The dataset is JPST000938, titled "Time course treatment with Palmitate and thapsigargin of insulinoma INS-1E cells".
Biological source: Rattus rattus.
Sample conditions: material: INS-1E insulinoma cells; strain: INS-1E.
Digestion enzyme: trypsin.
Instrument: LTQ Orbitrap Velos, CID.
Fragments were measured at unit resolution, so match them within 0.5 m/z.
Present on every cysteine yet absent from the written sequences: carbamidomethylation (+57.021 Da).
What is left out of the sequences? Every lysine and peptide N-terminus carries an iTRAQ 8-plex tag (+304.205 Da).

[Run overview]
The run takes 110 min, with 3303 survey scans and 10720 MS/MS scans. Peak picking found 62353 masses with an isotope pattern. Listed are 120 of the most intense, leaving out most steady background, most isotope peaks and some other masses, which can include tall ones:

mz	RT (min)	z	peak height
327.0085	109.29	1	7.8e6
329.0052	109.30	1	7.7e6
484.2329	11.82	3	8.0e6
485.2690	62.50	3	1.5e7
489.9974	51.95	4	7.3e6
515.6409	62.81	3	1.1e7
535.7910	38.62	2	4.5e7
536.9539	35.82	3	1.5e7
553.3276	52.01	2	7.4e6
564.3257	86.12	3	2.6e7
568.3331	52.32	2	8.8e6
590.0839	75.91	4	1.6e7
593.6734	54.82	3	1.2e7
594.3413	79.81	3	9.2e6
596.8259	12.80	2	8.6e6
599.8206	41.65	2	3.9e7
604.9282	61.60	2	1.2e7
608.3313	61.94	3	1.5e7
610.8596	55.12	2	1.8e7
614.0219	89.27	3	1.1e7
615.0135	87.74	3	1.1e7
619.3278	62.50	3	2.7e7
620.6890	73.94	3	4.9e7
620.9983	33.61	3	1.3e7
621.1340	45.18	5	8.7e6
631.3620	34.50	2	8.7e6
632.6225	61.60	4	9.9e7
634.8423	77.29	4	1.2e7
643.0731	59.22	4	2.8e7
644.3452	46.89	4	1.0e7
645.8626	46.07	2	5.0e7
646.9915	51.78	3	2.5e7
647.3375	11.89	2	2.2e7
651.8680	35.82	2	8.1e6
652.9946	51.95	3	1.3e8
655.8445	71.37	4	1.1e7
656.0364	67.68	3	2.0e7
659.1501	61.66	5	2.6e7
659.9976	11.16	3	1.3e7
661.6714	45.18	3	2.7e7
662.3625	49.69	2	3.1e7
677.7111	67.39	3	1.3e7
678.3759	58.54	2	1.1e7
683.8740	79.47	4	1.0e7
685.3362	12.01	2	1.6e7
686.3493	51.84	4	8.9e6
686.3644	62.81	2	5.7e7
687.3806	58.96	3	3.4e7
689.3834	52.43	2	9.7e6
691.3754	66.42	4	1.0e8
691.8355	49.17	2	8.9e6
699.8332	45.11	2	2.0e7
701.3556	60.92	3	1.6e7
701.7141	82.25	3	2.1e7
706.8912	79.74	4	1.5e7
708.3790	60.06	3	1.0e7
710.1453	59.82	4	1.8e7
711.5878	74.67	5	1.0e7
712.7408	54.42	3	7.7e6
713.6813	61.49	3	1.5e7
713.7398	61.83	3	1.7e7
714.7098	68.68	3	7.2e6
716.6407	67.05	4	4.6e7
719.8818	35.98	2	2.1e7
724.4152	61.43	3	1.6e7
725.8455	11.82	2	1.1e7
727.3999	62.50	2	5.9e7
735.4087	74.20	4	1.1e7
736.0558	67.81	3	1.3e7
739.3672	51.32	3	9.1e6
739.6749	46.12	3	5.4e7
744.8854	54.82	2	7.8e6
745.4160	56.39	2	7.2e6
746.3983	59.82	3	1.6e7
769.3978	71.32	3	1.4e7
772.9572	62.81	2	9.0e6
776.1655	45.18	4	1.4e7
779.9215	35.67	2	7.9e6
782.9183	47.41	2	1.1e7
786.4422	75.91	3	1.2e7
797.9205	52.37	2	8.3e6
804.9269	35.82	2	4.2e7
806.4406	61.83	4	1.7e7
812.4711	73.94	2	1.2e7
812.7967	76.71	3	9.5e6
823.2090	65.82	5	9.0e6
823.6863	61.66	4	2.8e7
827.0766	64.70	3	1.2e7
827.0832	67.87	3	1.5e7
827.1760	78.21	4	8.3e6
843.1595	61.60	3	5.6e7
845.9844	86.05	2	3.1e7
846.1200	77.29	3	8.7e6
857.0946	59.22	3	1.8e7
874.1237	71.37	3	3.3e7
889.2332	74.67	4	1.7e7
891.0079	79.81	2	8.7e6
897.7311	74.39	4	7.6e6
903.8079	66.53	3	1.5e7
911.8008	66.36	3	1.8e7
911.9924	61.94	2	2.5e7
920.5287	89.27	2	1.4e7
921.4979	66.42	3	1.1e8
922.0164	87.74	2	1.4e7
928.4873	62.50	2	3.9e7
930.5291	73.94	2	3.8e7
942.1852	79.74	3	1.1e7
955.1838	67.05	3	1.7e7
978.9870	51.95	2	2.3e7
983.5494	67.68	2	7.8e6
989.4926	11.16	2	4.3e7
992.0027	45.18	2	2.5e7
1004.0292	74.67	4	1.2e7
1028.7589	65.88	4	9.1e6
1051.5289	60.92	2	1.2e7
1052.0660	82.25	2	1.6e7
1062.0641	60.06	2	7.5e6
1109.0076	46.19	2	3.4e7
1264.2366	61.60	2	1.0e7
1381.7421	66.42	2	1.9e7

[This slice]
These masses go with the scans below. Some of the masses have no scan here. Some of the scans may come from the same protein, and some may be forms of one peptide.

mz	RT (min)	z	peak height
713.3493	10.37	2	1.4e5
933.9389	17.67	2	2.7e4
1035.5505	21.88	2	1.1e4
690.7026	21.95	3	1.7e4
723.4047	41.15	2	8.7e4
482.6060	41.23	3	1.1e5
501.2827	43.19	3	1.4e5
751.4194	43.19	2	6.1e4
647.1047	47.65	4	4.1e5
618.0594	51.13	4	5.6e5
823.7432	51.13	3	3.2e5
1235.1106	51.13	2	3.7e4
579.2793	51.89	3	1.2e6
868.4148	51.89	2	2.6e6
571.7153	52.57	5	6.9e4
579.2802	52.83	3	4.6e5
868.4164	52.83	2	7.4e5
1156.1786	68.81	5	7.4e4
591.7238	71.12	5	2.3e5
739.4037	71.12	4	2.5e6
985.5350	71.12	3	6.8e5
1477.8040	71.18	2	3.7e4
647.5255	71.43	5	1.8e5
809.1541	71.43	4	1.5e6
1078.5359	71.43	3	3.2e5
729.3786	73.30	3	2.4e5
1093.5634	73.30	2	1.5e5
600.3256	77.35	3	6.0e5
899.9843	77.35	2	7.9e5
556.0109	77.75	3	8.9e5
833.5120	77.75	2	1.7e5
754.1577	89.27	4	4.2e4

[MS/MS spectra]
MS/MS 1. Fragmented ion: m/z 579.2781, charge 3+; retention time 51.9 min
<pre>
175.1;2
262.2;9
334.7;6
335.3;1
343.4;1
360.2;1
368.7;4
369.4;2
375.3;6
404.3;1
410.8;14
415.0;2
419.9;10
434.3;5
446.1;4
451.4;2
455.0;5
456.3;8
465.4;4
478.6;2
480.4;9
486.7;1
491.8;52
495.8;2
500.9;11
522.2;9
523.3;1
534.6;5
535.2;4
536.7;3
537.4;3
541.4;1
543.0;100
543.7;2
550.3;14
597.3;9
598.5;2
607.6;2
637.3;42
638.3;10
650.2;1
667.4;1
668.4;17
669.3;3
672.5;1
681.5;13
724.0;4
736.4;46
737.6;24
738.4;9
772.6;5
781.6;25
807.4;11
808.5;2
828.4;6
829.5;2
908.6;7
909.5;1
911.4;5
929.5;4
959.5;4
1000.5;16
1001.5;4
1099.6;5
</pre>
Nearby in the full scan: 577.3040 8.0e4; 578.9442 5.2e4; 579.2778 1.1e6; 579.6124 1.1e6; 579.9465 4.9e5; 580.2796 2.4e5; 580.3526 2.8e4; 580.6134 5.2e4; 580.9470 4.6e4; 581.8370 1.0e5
Peak assignments: 175.1 is y1, 262.2 is y2, 375.3 is y3, 522.2 is y4, 637.3 is y5, 736.4 is y6, 368.7 is y6 2+, 807.4 is y7, 908.6 is y8, 455.0 is y8 2+, 434.3 is b1, 597.3 is b2, 668.4 is b3, 828.4 is b4, 929.5 is b5, 1000.5 is b6, 500.9 is b6 2+, 1099.6 is b7, 550.3 is b7 2+, 681.5 is b9 2+, 781.6 is b11 2+, 911.4 is b5-H2O, 491.8 is b6-H2O 2+, 772.6 is b11-H2O 2+, 523.3 is y4 isotope, 598.5 is b2 isotope, 638.3 is y5 isotope, 669.3 is b3 isotope, 737.6 is y6 isotope, 808.5 is y7 isotope, 829.5 is b4 isotope, 909.5 is y8 isotope, 1001.5 is b6 isotope
Assignment: EYACTAVDM[Oxidation]ISR
Conf.: high

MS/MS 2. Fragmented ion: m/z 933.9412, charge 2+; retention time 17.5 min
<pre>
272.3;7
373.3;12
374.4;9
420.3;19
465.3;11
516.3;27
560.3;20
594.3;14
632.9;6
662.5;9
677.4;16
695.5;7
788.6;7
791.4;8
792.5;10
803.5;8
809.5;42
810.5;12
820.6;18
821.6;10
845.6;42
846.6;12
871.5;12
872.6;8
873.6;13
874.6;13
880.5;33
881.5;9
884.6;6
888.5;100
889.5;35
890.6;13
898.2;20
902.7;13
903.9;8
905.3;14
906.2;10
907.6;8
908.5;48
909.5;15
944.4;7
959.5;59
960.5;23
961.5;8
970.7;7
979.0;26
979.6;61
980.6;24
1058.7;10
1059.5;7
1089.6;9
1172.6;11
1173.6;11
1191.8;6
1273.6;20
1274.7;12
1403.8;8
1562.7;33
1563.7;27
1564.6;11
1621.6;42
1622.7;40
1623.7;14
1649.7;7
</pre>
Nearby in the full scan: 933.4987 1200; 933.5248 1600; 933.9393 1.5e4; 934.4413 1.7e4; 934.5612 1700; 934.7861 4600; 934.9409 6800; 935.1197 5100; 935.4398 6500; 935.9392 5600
Peak assignments: 888.5 is y8, 959.5 is y9, 1172.6 is y11, 1273.6 is y12, 465.3 is b1, 594.3 is b2, 695.5 is b3, 809.5 is b4, 908.5 is b5, 979.6 is b6, 1621.6 is b12, 871.5 is y8-NH3, 792.5 is b4-NH3, 1173.6 is b8-NH3, 880.5 is a5, 677.4 is b3-H2O or y6, 1058.7 is y10 or b7-H2O, 810.5 is b4 isotope, 872.6 is y8-NH3 isotope, 889.5 is y8 isotope, 909.5 is b5 isotope, 960.5 is y9 isotope, 980.6 is b6 isotope, 1274.7 is y12 isotope, 1622.7 is b12 isotope
Assignment: CETNVAPNCGVDAR
Conf.: high

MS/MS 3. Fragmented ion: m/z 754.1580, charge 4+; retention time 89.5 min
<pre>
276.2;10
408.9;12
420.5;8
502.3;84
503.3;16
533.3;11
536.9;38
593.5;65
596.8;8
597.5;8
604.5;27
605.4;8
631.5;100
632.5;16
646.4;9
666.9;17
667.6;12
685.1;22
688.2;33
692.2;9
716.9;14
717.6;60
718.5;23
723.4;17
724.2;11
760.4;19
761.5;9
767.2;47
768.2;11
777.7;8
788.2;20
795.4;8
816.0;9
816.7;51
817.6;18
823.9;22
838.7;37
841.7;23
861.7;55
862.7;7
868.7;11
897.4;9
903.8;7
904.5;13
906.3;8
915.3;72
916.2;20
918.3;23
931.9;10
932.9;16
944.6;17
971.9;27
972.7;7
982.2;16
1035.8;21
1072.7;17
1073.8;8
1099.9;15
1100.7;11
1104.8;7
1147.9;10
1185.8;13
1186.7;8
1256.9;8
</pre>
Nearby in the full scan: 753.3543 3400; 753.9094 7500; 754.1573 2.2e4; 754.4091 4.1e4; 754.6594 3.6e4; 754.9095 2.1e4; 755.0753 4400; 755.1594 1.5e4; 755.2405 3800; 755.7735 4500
Peak assignments: no assignments
Assignment: none found

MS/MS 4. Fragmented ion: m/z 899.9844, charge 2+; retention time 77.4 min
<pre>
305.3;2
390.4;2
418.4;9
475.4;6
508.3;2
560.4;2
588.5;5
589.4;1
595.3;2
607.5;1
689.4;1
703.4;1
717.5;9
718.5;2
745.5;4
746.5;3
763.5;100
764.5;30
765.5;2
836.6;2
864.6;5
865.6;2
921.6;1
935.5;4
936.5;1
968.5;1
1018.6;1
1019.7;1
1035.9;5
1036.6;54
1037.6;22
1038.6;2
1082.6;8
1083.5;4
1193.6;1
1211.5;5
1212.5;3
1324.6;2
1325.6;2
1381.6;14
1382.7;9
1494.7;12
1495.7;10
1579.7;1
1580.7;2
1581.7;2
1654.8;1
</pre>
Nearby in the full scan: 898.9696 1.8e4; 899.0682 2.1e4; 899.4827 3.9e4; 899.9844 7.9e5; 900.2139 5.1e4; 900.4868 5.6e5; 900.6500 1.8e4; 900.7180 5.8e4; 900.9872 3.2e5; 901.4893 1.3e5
Peak assignments: 508.3 is y4, 763.5 is y7, 935.5 is y9, 1082.6 is y10, 1211.5 is y11, 1381.6 is y13, 418.4 is b1, 475.4 is b2, 588.5 is b3, 717.5 is b4, 864.6 is b5, 1036.6 is b7, 745.5 is y7-H2O, 1018.6 is b7-H2O, 390.4 is a1, 560.4 is a3, 589.4 is b3 isotope, 718.5 is b4 isotope, 764.5 is y7 isotope, 865.6 is b5 isotope, 936.5 is y9 isotope, 1019.7 is b7-H2O isotope, 1037.6 is b7 isotope, 1083.5 is y10 isotope, 1212.5 is y11 isotope, 1382.7 is y13 isotope
Assignment: LGLEFGDPASSVFR
Conf.: high

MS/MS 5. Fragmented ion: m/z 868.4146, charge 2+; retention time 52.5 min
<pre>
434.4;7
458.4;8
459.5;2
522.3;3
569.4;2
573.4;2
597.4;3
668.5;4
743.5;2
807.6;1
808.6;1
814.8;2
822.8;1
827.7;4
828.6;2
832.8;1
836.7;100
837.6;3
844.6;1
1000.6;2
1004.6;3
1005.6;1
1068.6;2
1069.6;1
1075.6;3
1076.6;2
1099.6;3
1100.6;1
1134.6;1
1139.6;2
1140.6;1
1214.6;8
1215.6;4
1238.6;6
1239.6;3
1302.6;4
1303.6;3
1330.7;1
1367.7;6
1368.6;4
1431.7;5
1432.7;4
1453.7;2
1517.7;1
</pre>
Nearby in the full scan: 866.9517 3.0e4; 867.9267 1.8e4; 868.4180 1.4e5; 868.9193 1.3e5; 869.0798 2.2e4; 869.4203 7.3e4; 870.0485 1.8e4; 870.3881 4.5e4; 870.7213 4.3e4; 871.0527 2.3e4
The same neutral mass as scan 1, at another charge. Recurring here: scan 1's b1, b2, b3, b6, b7 and y4.
Peak assignments: 522.3 is y4, 1068.6 is y9, 1139.6 is y10, 1302.6 is y11, 434.4 is b1, 597.4 is b2, 668.5 is b3, 1000.6 is b6, 1099.6 is b7, 1214.6 is b8, 569.4 is a2, 1069.6 is y9 isotope, 1100.6 is b7 isotope, 1140.6 is y10 isotope, 1215.6 is b8 isotope, 1303.6 is y11 isotope
Assignment: EYACTAVDM[Oxidation]ISR
Conf.: high

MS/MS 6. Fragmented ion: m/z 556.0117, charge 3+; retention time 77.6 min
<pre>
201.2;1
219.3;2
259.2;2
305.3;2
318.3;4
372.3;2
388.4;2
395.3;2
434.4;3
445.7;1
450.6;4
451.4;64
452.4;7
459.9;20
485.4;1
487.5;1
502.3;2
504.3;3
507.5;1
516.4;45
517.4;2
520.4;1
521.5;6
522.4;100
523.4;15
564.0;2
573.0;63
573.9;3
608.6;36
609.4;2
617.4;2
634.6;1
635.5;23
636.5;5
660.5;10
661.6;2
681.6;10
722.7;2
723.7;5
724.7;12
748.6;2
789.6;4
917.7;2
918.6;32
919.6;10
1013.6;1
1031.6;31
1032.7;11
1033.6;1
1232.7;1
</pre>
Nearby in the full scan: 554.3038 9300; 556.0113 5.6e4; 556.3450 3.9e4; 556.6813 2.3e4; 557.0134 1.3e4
Peak assignments: 451.4 is y1, 522.4 is y2, 635.5 is y3, 318.3 is y3 2+, 748.6 is y4, 660.5 is b3, 789.6 is b4, 918.6 is b5, 459.9 is b5 2+, 1031.6 is b6, 516.4 is b6 2+, 573.0 is b7 2+, 608.6 is b8 2+, 564.0 is b7-H2O 2+, 452.4 is y1 isotope, 523.4 is y2 isotope, 636.5 is y3 isotope, 661.6 is b3 isotope, 919.6 is b5 isotope, 1032.7 is b6 isotope
Assignment: ELIEELIAK
Conf.: high

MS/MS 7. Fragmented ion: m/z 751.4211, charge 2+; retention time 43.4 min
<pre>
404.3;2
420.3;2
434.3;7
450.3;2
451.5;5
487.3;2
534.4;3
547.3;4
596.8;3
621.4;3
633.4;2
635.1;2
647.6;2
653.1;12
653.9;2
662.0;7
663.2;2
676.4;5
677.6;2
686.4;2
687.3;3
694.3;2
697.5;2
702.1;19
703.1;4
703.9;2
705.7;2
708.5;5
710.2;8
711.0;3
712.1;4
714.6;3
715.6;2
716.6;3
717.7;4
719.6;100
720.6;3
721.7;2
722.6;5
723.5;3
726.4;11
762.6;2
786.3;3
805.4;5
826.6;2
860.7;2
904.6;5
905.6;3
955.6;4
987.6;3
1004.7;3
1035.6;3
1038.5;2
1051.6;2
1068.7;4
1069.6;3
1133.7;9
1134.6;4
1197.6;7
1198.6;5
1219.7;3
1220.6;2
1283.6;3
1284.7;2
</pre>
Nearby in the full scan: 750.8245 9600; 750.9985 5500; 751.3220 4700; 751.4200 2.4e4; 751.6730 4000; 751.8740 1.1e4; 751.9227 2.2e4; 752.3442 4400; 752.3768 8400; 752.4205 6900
Peak assignments: 451.5 is y1, 697.5 is y3, 955.6 is y5, 1068.7 is y6, 676.4 is b3, 805.4 is b4, 904.6 is b5, 905.6 is b5 isotope, 1069.6 is y6 isotope
Assignment: ELEEVM[Oxidation]K
Conf.: fairly high

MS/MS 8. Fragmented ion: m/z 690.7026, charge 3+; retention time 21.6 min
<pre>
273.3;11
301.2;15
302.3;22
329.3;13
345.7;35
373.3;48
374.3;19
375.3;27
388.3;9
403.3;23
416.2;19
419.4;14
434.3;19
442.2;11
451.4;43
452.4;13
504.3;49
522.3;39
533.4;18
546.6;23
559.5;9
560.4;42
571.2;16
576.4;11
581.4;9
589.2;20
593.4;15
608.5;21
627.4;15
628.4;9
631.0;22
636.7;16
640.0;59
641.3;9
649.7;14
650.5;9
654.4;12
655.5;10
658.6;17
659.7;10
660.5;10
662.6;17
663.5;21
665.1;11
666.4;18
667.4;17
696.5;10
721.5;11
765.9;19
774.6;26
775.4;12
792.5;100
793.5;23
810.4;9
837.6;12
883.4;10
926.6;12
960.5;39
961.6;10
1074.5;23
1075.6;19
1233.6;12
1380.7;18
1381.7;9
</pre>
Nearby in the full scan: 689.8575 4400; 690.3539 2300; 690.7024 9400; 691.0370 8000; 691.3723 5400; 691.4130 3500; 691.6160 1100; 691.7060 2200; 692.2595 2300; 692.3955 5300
Peak assignments: 451.4 is y1, 522.3 is y2, 593.4 is y3, 345.7 is y4 2+, 837.6 is y5, 419.4 is y5 2+, 640.0 is y10 2+, 434.3 is b1, 533.4 is b2, 721.5 is b4, 792.5 is b5, 960.5 is b7, 1233.6 is b10, 1380.7 is b11, 810.4 is b14 2+, 576.4 is y3-NH3, 631.0 is y10-H2O 2+, 608.5 is b10-H2O 2+, 765.9 is b13-H2O 2+, 452.4 is y1 isotope, 793.5 is b5 isotope, 961.6 is b7 isotope, 1381.7 is b11 isotope
Assignment: EVSTAPAGTDM[Oxidation]PAAK
Conf.: high

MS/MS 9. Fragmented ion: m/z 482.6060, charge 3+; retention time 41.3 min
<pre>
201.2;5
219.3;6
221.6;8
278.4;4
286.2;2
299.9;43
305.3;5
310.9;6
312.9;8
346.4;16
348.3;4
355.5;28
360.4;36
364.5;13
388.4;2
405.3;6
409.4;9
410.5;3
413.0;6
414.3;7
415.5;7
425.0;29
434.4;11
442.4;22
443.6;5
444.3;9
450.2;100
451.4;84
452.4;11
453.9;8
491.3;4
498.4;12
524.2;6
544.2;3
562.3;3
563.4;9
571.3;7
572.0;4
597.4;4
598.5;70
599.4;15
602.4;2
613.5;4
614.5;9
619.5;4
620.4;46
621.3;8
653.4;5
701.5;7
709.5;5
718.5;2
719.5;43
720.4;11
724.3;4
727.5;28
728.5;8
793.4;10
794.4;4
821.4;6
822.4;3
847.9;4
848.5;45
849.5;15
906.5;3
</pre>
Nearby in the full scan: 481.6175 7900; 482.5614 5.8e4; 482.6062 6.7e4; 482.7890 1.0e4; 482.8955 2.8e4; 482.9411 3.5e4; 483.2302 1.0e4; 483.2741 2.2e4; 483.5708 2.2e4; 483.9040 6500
Peak assignments: 451.4 is y1, 598.5 is y2, 299.9 is y2 2+, 727.5 is y3, 364.5 is y3 2+, 442.4 is y5 2+, 434.4 is b1, 563.4 is b2, 620.4 is b3, 719.5 is b4, 360.4 is b4 2+, 848.5 is b5, 425.0 is b5 2+, 709.5 is y3-H2O, 602.4 is b3-H2O, 701.5 is b4-H2O, 452.4 is y1 isotope, 599.4 is y2 isotope, 621.3 is b3 isotope, 720.4 is b4 isotope, 728.5 is y3 isotope, 849.5 is b5 isotope
Assignment: EEGVEFK
Conf.: high

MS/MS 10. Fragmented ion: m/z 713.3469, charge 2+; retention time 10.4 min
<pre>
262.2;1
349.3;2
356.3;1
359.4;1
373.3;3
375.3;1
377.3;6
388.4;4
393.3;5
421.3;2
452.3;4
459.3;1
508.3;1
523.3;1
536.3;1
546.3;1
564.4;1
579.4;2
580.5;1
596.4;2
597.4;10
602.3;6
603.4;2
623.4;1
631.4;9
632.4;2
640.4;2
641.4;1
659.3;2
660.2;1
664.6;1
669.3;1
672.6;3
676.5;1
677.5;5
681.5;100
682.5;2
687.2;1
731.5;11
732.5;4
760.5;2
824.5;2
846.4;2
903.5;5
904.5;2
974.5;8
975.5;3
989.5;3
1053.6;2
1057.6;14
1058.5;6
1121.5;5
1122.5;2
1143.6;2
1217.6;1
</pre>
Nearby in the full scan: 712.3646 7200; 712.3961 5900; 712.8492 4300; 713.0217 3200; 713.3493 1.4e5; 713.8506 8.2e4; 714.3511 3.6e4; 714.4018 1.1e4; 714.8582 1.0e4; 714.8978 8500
Peak assignments: 373.3 is y3, 602.3 is y5, 731.5 is y6, 903.5 is y8, 974.5 is y9, 452.3 is b1, 1053.6 is b7, 677.5 is b4-H2O, 603.4 is y5 isotope, 732.5 is y6 isotope, 904.5 is y8 isotope, 975.5 is y9 isotope
Assignment: M[Oxidation]AGDETQPTR
Conf.: fairly high

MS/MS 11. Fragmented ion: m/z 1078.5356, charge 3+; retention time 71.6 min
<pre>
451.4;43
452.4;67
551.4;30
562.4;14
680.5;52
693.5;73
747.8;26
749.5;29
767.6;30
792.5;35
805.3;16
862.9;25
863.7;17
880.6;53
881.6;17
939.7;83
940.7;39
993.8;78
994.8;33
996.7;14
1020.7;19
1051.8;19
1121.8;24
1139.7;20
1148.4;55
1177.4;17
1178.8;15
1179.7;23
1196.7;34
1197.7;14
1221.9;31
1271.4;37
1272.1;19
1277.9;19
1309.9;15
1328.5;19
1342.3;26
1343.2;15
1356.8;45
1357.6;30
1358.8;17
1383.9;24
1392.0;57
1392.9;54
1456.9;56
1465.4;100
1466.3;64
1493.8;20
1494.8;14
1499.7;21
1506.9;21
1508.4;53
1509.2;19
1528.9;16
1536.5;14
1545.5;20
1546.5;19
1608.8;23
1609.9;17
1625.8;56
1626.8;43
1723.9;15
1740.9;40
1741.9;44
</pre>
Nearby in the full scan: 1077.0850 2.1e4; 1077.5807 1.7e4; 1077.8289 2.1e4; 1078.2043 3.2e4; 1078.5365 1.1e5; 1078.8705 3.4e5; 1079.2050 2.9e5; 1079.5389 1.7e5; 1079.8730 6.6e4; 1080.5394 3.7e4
Peak assignments: 451.4 is y1, 693.5 is y3, 792.5 is y4, 1196.7 is y7, 1356.8 is y8, 1493.8 is y9, 1608.8 is y10, 1723.9 is y11, 862.9 is y11 2+, 1020.7 is y14 2+, 1277.9 is y19 2+, 1342.3 is y20 2+, 1392.0 is y21 2+, 452.4 is b1, 551.4 is b2, 680.5 is b3, 767.6 is b4, 880.6 is b5, 993.8 is b6, 1625.8 is b12, 1740.9 is b13, 1148.4 is b17 2+, 1221.9 is b18 2+, 1271.4 is b19 2+, 1328.5 is b20 2+, 562.4 is y2-NH3, 1178.8 is y7-H2O, 1179.7 is y7-NH3, 749.5 is b4-H2O, 939.7 is b14 2+ or y5, 881.6 is b5 isotope, 994.8 is b6 isotope, 1197.7 is y7 isotope, 1357.6 is y8 isotope, 1494.8 is y9 isotope, 1609.9 is y10 isotope, 1626.8 is b12 isotope, 1741.9 is b13 isotope
Assignment: FVESILSNNTTDDHCQEFVNQK
Conf.: high

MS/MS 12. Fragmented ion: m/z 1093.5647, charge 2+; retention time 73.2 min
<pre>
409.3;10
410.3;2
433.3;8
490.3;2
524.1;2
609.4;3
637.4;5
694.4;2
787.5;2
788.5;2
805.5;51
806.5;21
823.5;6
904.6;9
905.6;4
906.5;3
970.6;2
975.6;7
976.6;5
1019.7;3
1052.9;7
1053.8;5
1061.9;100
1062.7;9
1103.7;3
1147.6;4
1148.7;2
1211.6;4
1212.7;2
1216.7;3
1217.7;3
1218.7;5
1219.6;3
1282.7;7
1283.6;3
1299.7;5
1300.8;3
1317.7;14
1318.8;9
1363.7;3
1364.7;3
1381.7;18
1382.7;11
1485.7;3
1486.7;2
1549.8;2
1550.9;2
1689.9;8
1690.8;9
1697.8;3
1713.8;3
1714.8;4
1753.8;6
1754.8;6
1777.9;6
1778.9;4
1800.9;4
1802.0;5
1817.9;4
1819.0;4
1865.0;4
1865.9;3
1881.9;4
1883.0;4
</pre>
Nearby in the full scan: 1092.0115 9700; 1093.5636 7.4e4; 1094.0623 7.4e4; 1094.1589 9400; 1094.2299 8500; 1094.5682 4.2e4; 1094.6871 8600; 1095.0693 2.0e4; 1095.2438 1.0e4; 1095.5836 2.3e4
Peak assignments: 409.3 is y3, 805.5 is y7, 904.6 is y8, 975.6 is y9, 1103.7 is y10, 1216.7 is y11, 1549.8 is y14, 1753.8 is y16, 433.3 is b1, 490.3 is b2, 637.4 is b3, 694.4 is b4, 823.5 is b5, 970.6 is b6, 1211.6 is b8, 1282.7 is b9, 1381.7 is b10, 1777.9 is b14, 1865.0 is b15, 787.5 is y7-H2O, 1364.7 is b10-NH3, 609.4 is a3, 410.3 is y3 isotope, 905.6 is y8 isotope, 976.6 is y9 isotope, 1212.7 is b8 isotope, 1283.6 is b9 isotope, 1382.7 is b10 isotope, 1550.9 is y14 isotope, 1754.8 is y16 isotope, 1778.9 is b14 isotope, 1865.9 is b15 isotope
Assignment: QGFGEM[Oxidation]LQAVPLADSFR
Conf.: high

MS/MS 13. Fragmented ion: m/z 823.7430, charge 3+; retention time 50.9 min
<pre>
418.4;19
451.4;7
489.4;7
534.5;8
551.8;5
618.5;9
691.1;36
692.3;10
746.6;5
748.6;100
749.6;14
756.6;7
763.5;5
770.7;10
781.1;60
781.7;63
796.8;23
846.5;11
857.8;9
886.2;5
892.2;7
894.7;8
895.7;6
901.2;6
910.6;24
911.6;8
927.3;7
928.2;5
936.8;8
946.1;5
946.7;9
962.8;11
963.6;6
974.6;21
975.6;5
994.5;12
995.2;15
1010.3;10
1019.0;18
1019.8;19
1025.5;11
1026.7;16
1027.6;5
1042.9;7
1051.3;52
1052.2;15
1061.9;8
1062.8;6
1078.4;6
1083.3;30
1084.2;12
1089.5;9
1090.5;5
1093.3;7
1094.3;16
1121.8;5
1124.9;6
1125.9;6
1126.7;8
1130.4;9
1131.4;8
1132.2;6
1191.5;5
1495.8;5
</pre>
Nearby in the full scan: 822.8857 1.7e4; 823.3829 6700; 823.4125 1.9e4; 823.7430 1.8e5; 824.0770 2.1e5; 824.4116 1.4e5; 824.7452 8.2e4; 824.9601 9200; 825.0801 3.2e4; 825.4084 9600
Peak assignments: 451.4 is y1, 756.6 is y4, 974.6 is y6, 1089.5 is y7, 1026.7 is y15 2+, 418.4 is b1, 489.4 is b2, 618.5 is b3, 746.6 is b4, 946.7 is b6, 691.1 is b9 2+, 1495.8 is b10, 748.6 is b10 2+, 857.8 is b12 2+, 901.2 is b13 2+, 936.8 is b14 2+, 1010.3 is b15 2+, 975.6 is y6 isotope, 1090.5 is y7 isotope
Assignment: LAEQAERYDDM[Oxidation]ASAM[Oxidation]K
Conf.: high

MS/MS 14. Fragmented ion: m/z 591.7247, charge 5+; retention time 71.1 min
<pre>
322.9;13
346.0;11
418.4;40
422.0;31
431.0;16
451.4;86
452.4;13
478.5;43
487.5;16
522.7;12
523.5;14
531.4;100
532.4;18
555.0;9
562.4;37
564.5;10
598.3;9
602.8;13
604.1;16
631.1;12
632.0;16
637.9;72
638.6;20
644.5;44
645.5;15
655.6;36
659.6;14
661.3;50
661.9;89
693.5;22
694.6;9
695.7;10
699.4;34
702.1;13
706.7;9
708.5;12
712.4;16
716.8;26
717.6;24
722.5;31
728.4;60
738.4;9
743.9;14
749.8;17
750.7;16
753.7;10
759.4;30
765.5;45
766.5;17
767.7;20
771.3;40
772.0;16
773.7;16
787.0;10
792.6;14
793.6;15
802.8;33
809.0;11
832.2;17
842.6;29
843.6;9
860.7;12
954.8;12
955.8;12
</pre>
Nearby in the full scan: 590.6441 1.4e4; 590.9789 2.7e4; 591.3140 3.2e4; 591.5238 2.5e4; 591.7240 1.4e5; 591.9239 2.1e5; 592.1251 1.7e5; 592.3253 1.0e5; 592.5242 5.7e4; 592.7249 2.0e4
Peak assignments: 451.4 is y1, 708.5 is y3, 767.7 is y10 2+, 832.2 is y11 2+, 637.9 is y13 3+, 699.4 is y15 3+, 728.4 is y16 3+, 771.3 is y17 3+, 418.4 is b1, 531.4 is b2, 644.5 is b3, 773.7 is b4, 860.7 is b5, 954.8 is b14 2+, 842.6 is b5-H2O, 452.4 is y1 isotope, 532.4 is b2 isotope, 645.5 is b3 isotope, 843.6 is b5-H2O isotope
Assignment: LLIESLATM[Oxidation]ETDNRPELQEK
Conf.: high

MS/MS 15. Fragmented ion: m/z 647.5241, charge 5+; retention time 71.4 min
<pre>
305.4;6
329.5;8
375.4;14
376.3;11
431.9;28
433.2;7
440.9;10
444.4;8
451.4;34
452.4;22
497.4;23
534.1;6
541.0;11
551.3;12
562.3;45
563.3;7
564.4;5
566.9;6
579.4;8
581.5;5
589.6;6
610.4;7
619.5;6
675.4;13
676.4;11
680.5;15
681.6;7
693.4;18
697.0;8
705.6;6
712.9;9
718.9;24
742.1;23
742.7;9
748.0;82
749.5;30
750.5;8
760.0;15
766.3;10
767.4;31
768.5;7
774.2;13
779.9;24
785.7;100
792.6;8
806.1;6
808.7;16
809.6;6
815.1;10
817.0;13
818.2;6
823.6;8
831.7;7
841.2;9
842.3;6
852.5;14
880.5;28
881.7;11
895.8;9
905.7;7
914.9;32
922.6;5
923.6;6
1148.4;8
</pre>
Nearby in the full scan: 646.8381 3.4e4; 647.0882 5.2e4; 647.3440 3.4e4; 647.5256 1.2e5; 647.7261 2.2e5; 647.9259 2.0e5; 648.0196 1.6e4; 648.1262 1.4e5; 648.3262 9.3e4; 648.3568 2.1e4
The same neutral mass as scan 11, at another charge and at about the same time. Shared peaks include scan 11's b2, b3, b4, b5, b17 2+, y1, y3 and y4.
Peak assignments: 451.4 is y1, 579.4 is y2, 693.4 is y3, 792.6 is y4, 718.9 is y15 3+, 748.0 is y16 3+, 785.7 is y17 3+, 551.3 is b2, 680.5 is b3, 767.4 is b4, 880.5 is b5, 440.9 is b5 2+, 541.0 is b7 2+, 1148.4 is b17 2+, 675.4 is y3-H2O, 922.6 is y5-NH3, 749.5 is b4-H2O, 852.5 is a5 or y19 3+, 681.6 is b3 isotope, 750.5 is b4-H2O isotope, 768.5 is b4 isotope, 881.7 is b5 isotope
Assignment: FVESILSNNTTDDHCQEFVNQK
Conf.: high

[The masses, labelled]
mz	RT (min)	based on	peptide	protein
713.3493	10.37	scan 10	M[Oxidation]AGDETQPTR	Srek1
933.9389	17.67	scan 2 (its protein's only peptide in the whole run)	CETNVAPNCGVDAR	Prkce (rests on one peptide)
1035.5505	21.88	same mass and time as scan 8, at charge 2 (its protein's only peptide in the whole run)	EVSTAPAGTDM[Oxidation]PAAK	Eed (rests on one peptide)
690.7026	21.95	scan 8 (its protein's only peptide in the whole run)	EVSTAPAGTDM[Oxidation]PAAK	Eed (rests on one peptide)
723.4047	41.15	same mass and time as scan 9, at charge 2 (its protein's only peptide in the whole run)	EEGVEFK	Dld (rests on one peptide)
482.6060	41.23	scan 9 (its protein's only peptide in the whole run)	EEGVEFK	Dld (rests on one peptide)
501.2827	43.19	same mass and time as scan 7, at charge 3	ELEEVM[Oxidation]K	Srek1
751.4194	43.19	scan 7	ELEEVM[Oxidation]K	Srek1
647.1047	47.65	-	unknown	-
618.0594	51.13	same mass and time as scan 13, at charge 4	LAEQAERYDDM[Oxidation]ASAM[Oxidation]K	Ywhah
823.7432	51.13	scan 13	LAEQAERYDDM[Oxidation]ASAM[Oxidation]K	Ywhah
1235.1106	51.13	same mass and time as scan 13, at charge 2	LAEQAERYDDM[Oxidation]ASAM[Oxidation]K	Ywhah
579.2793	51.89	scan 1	EYACTAVDM[Oxidation]ISR	Gpd2
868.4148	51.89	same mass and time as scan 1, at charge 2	EYACTAVDM[Oxidation]ISR	Gpd2
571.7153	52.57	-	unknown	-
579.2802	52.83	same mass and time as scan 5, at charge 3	EYACTAVDM[Oxidation]ISR	Gpd2
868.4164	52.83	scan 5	EYACTAVDM[Oxidation]ISR	Gpd2
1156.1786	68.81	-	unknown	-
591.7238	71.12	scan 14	LLIESLATM[Oxidation]ETDNRPELQEK	Ecpas
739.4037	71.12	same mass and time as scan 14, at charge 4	LLIESLATM[Oxidation]ETDNRPELQEK	Ecpas
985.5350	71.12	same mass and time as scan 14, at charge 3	LLIESLATM[Oxidation]ETDNRPELQEK	Ecpas
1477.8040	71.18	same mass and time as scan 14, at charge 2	LLIESLATM[Oxidation]ETDNRPELQEK	Ecpas
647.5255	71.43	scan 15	FVESILSNNTTDDHCQEFVNQK	Huwe1
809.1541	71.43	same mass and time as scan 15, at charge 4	FVESILSNNTTDDHCQEFVNQK	Huwe1
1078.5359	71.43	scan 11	FVESILSNNTTDDHCQEFVNQK	Huwe1
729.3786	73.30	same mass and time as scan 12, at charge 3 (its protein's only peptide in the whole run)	QGFGEM[Oxidation]LQAVPLADSFR	Apex1 (rests on one peptide)
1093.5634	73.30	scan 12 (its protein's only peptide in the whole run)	QGFGEM[Oxidation]LQAVPLADSFR	Apex1 (rests on one peptide)
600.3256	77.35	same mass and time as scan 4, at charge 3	LGLEFGDPASSVFR	Pde12
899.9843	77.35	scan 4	LGLEFGDPASSVFR	Pde12
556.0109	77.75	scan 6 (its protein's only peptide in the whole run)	ELIEELIAK	Nop14 (rests on one peptide)
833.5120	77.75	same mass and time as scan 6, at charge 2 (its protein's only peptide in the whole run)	ELIEELIAK	Nop14 (rests on one peptide)
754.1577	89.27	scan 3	unknown	-

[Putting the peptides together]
- Scans 7 and 10: 2 peptides of Splicing regulatory glutamine/lysine-rich protein 1 (Srek1, Q9JKL7, Rattus norvegicus). These scans cover residues 101-110 and 161-167 of its 494 residues.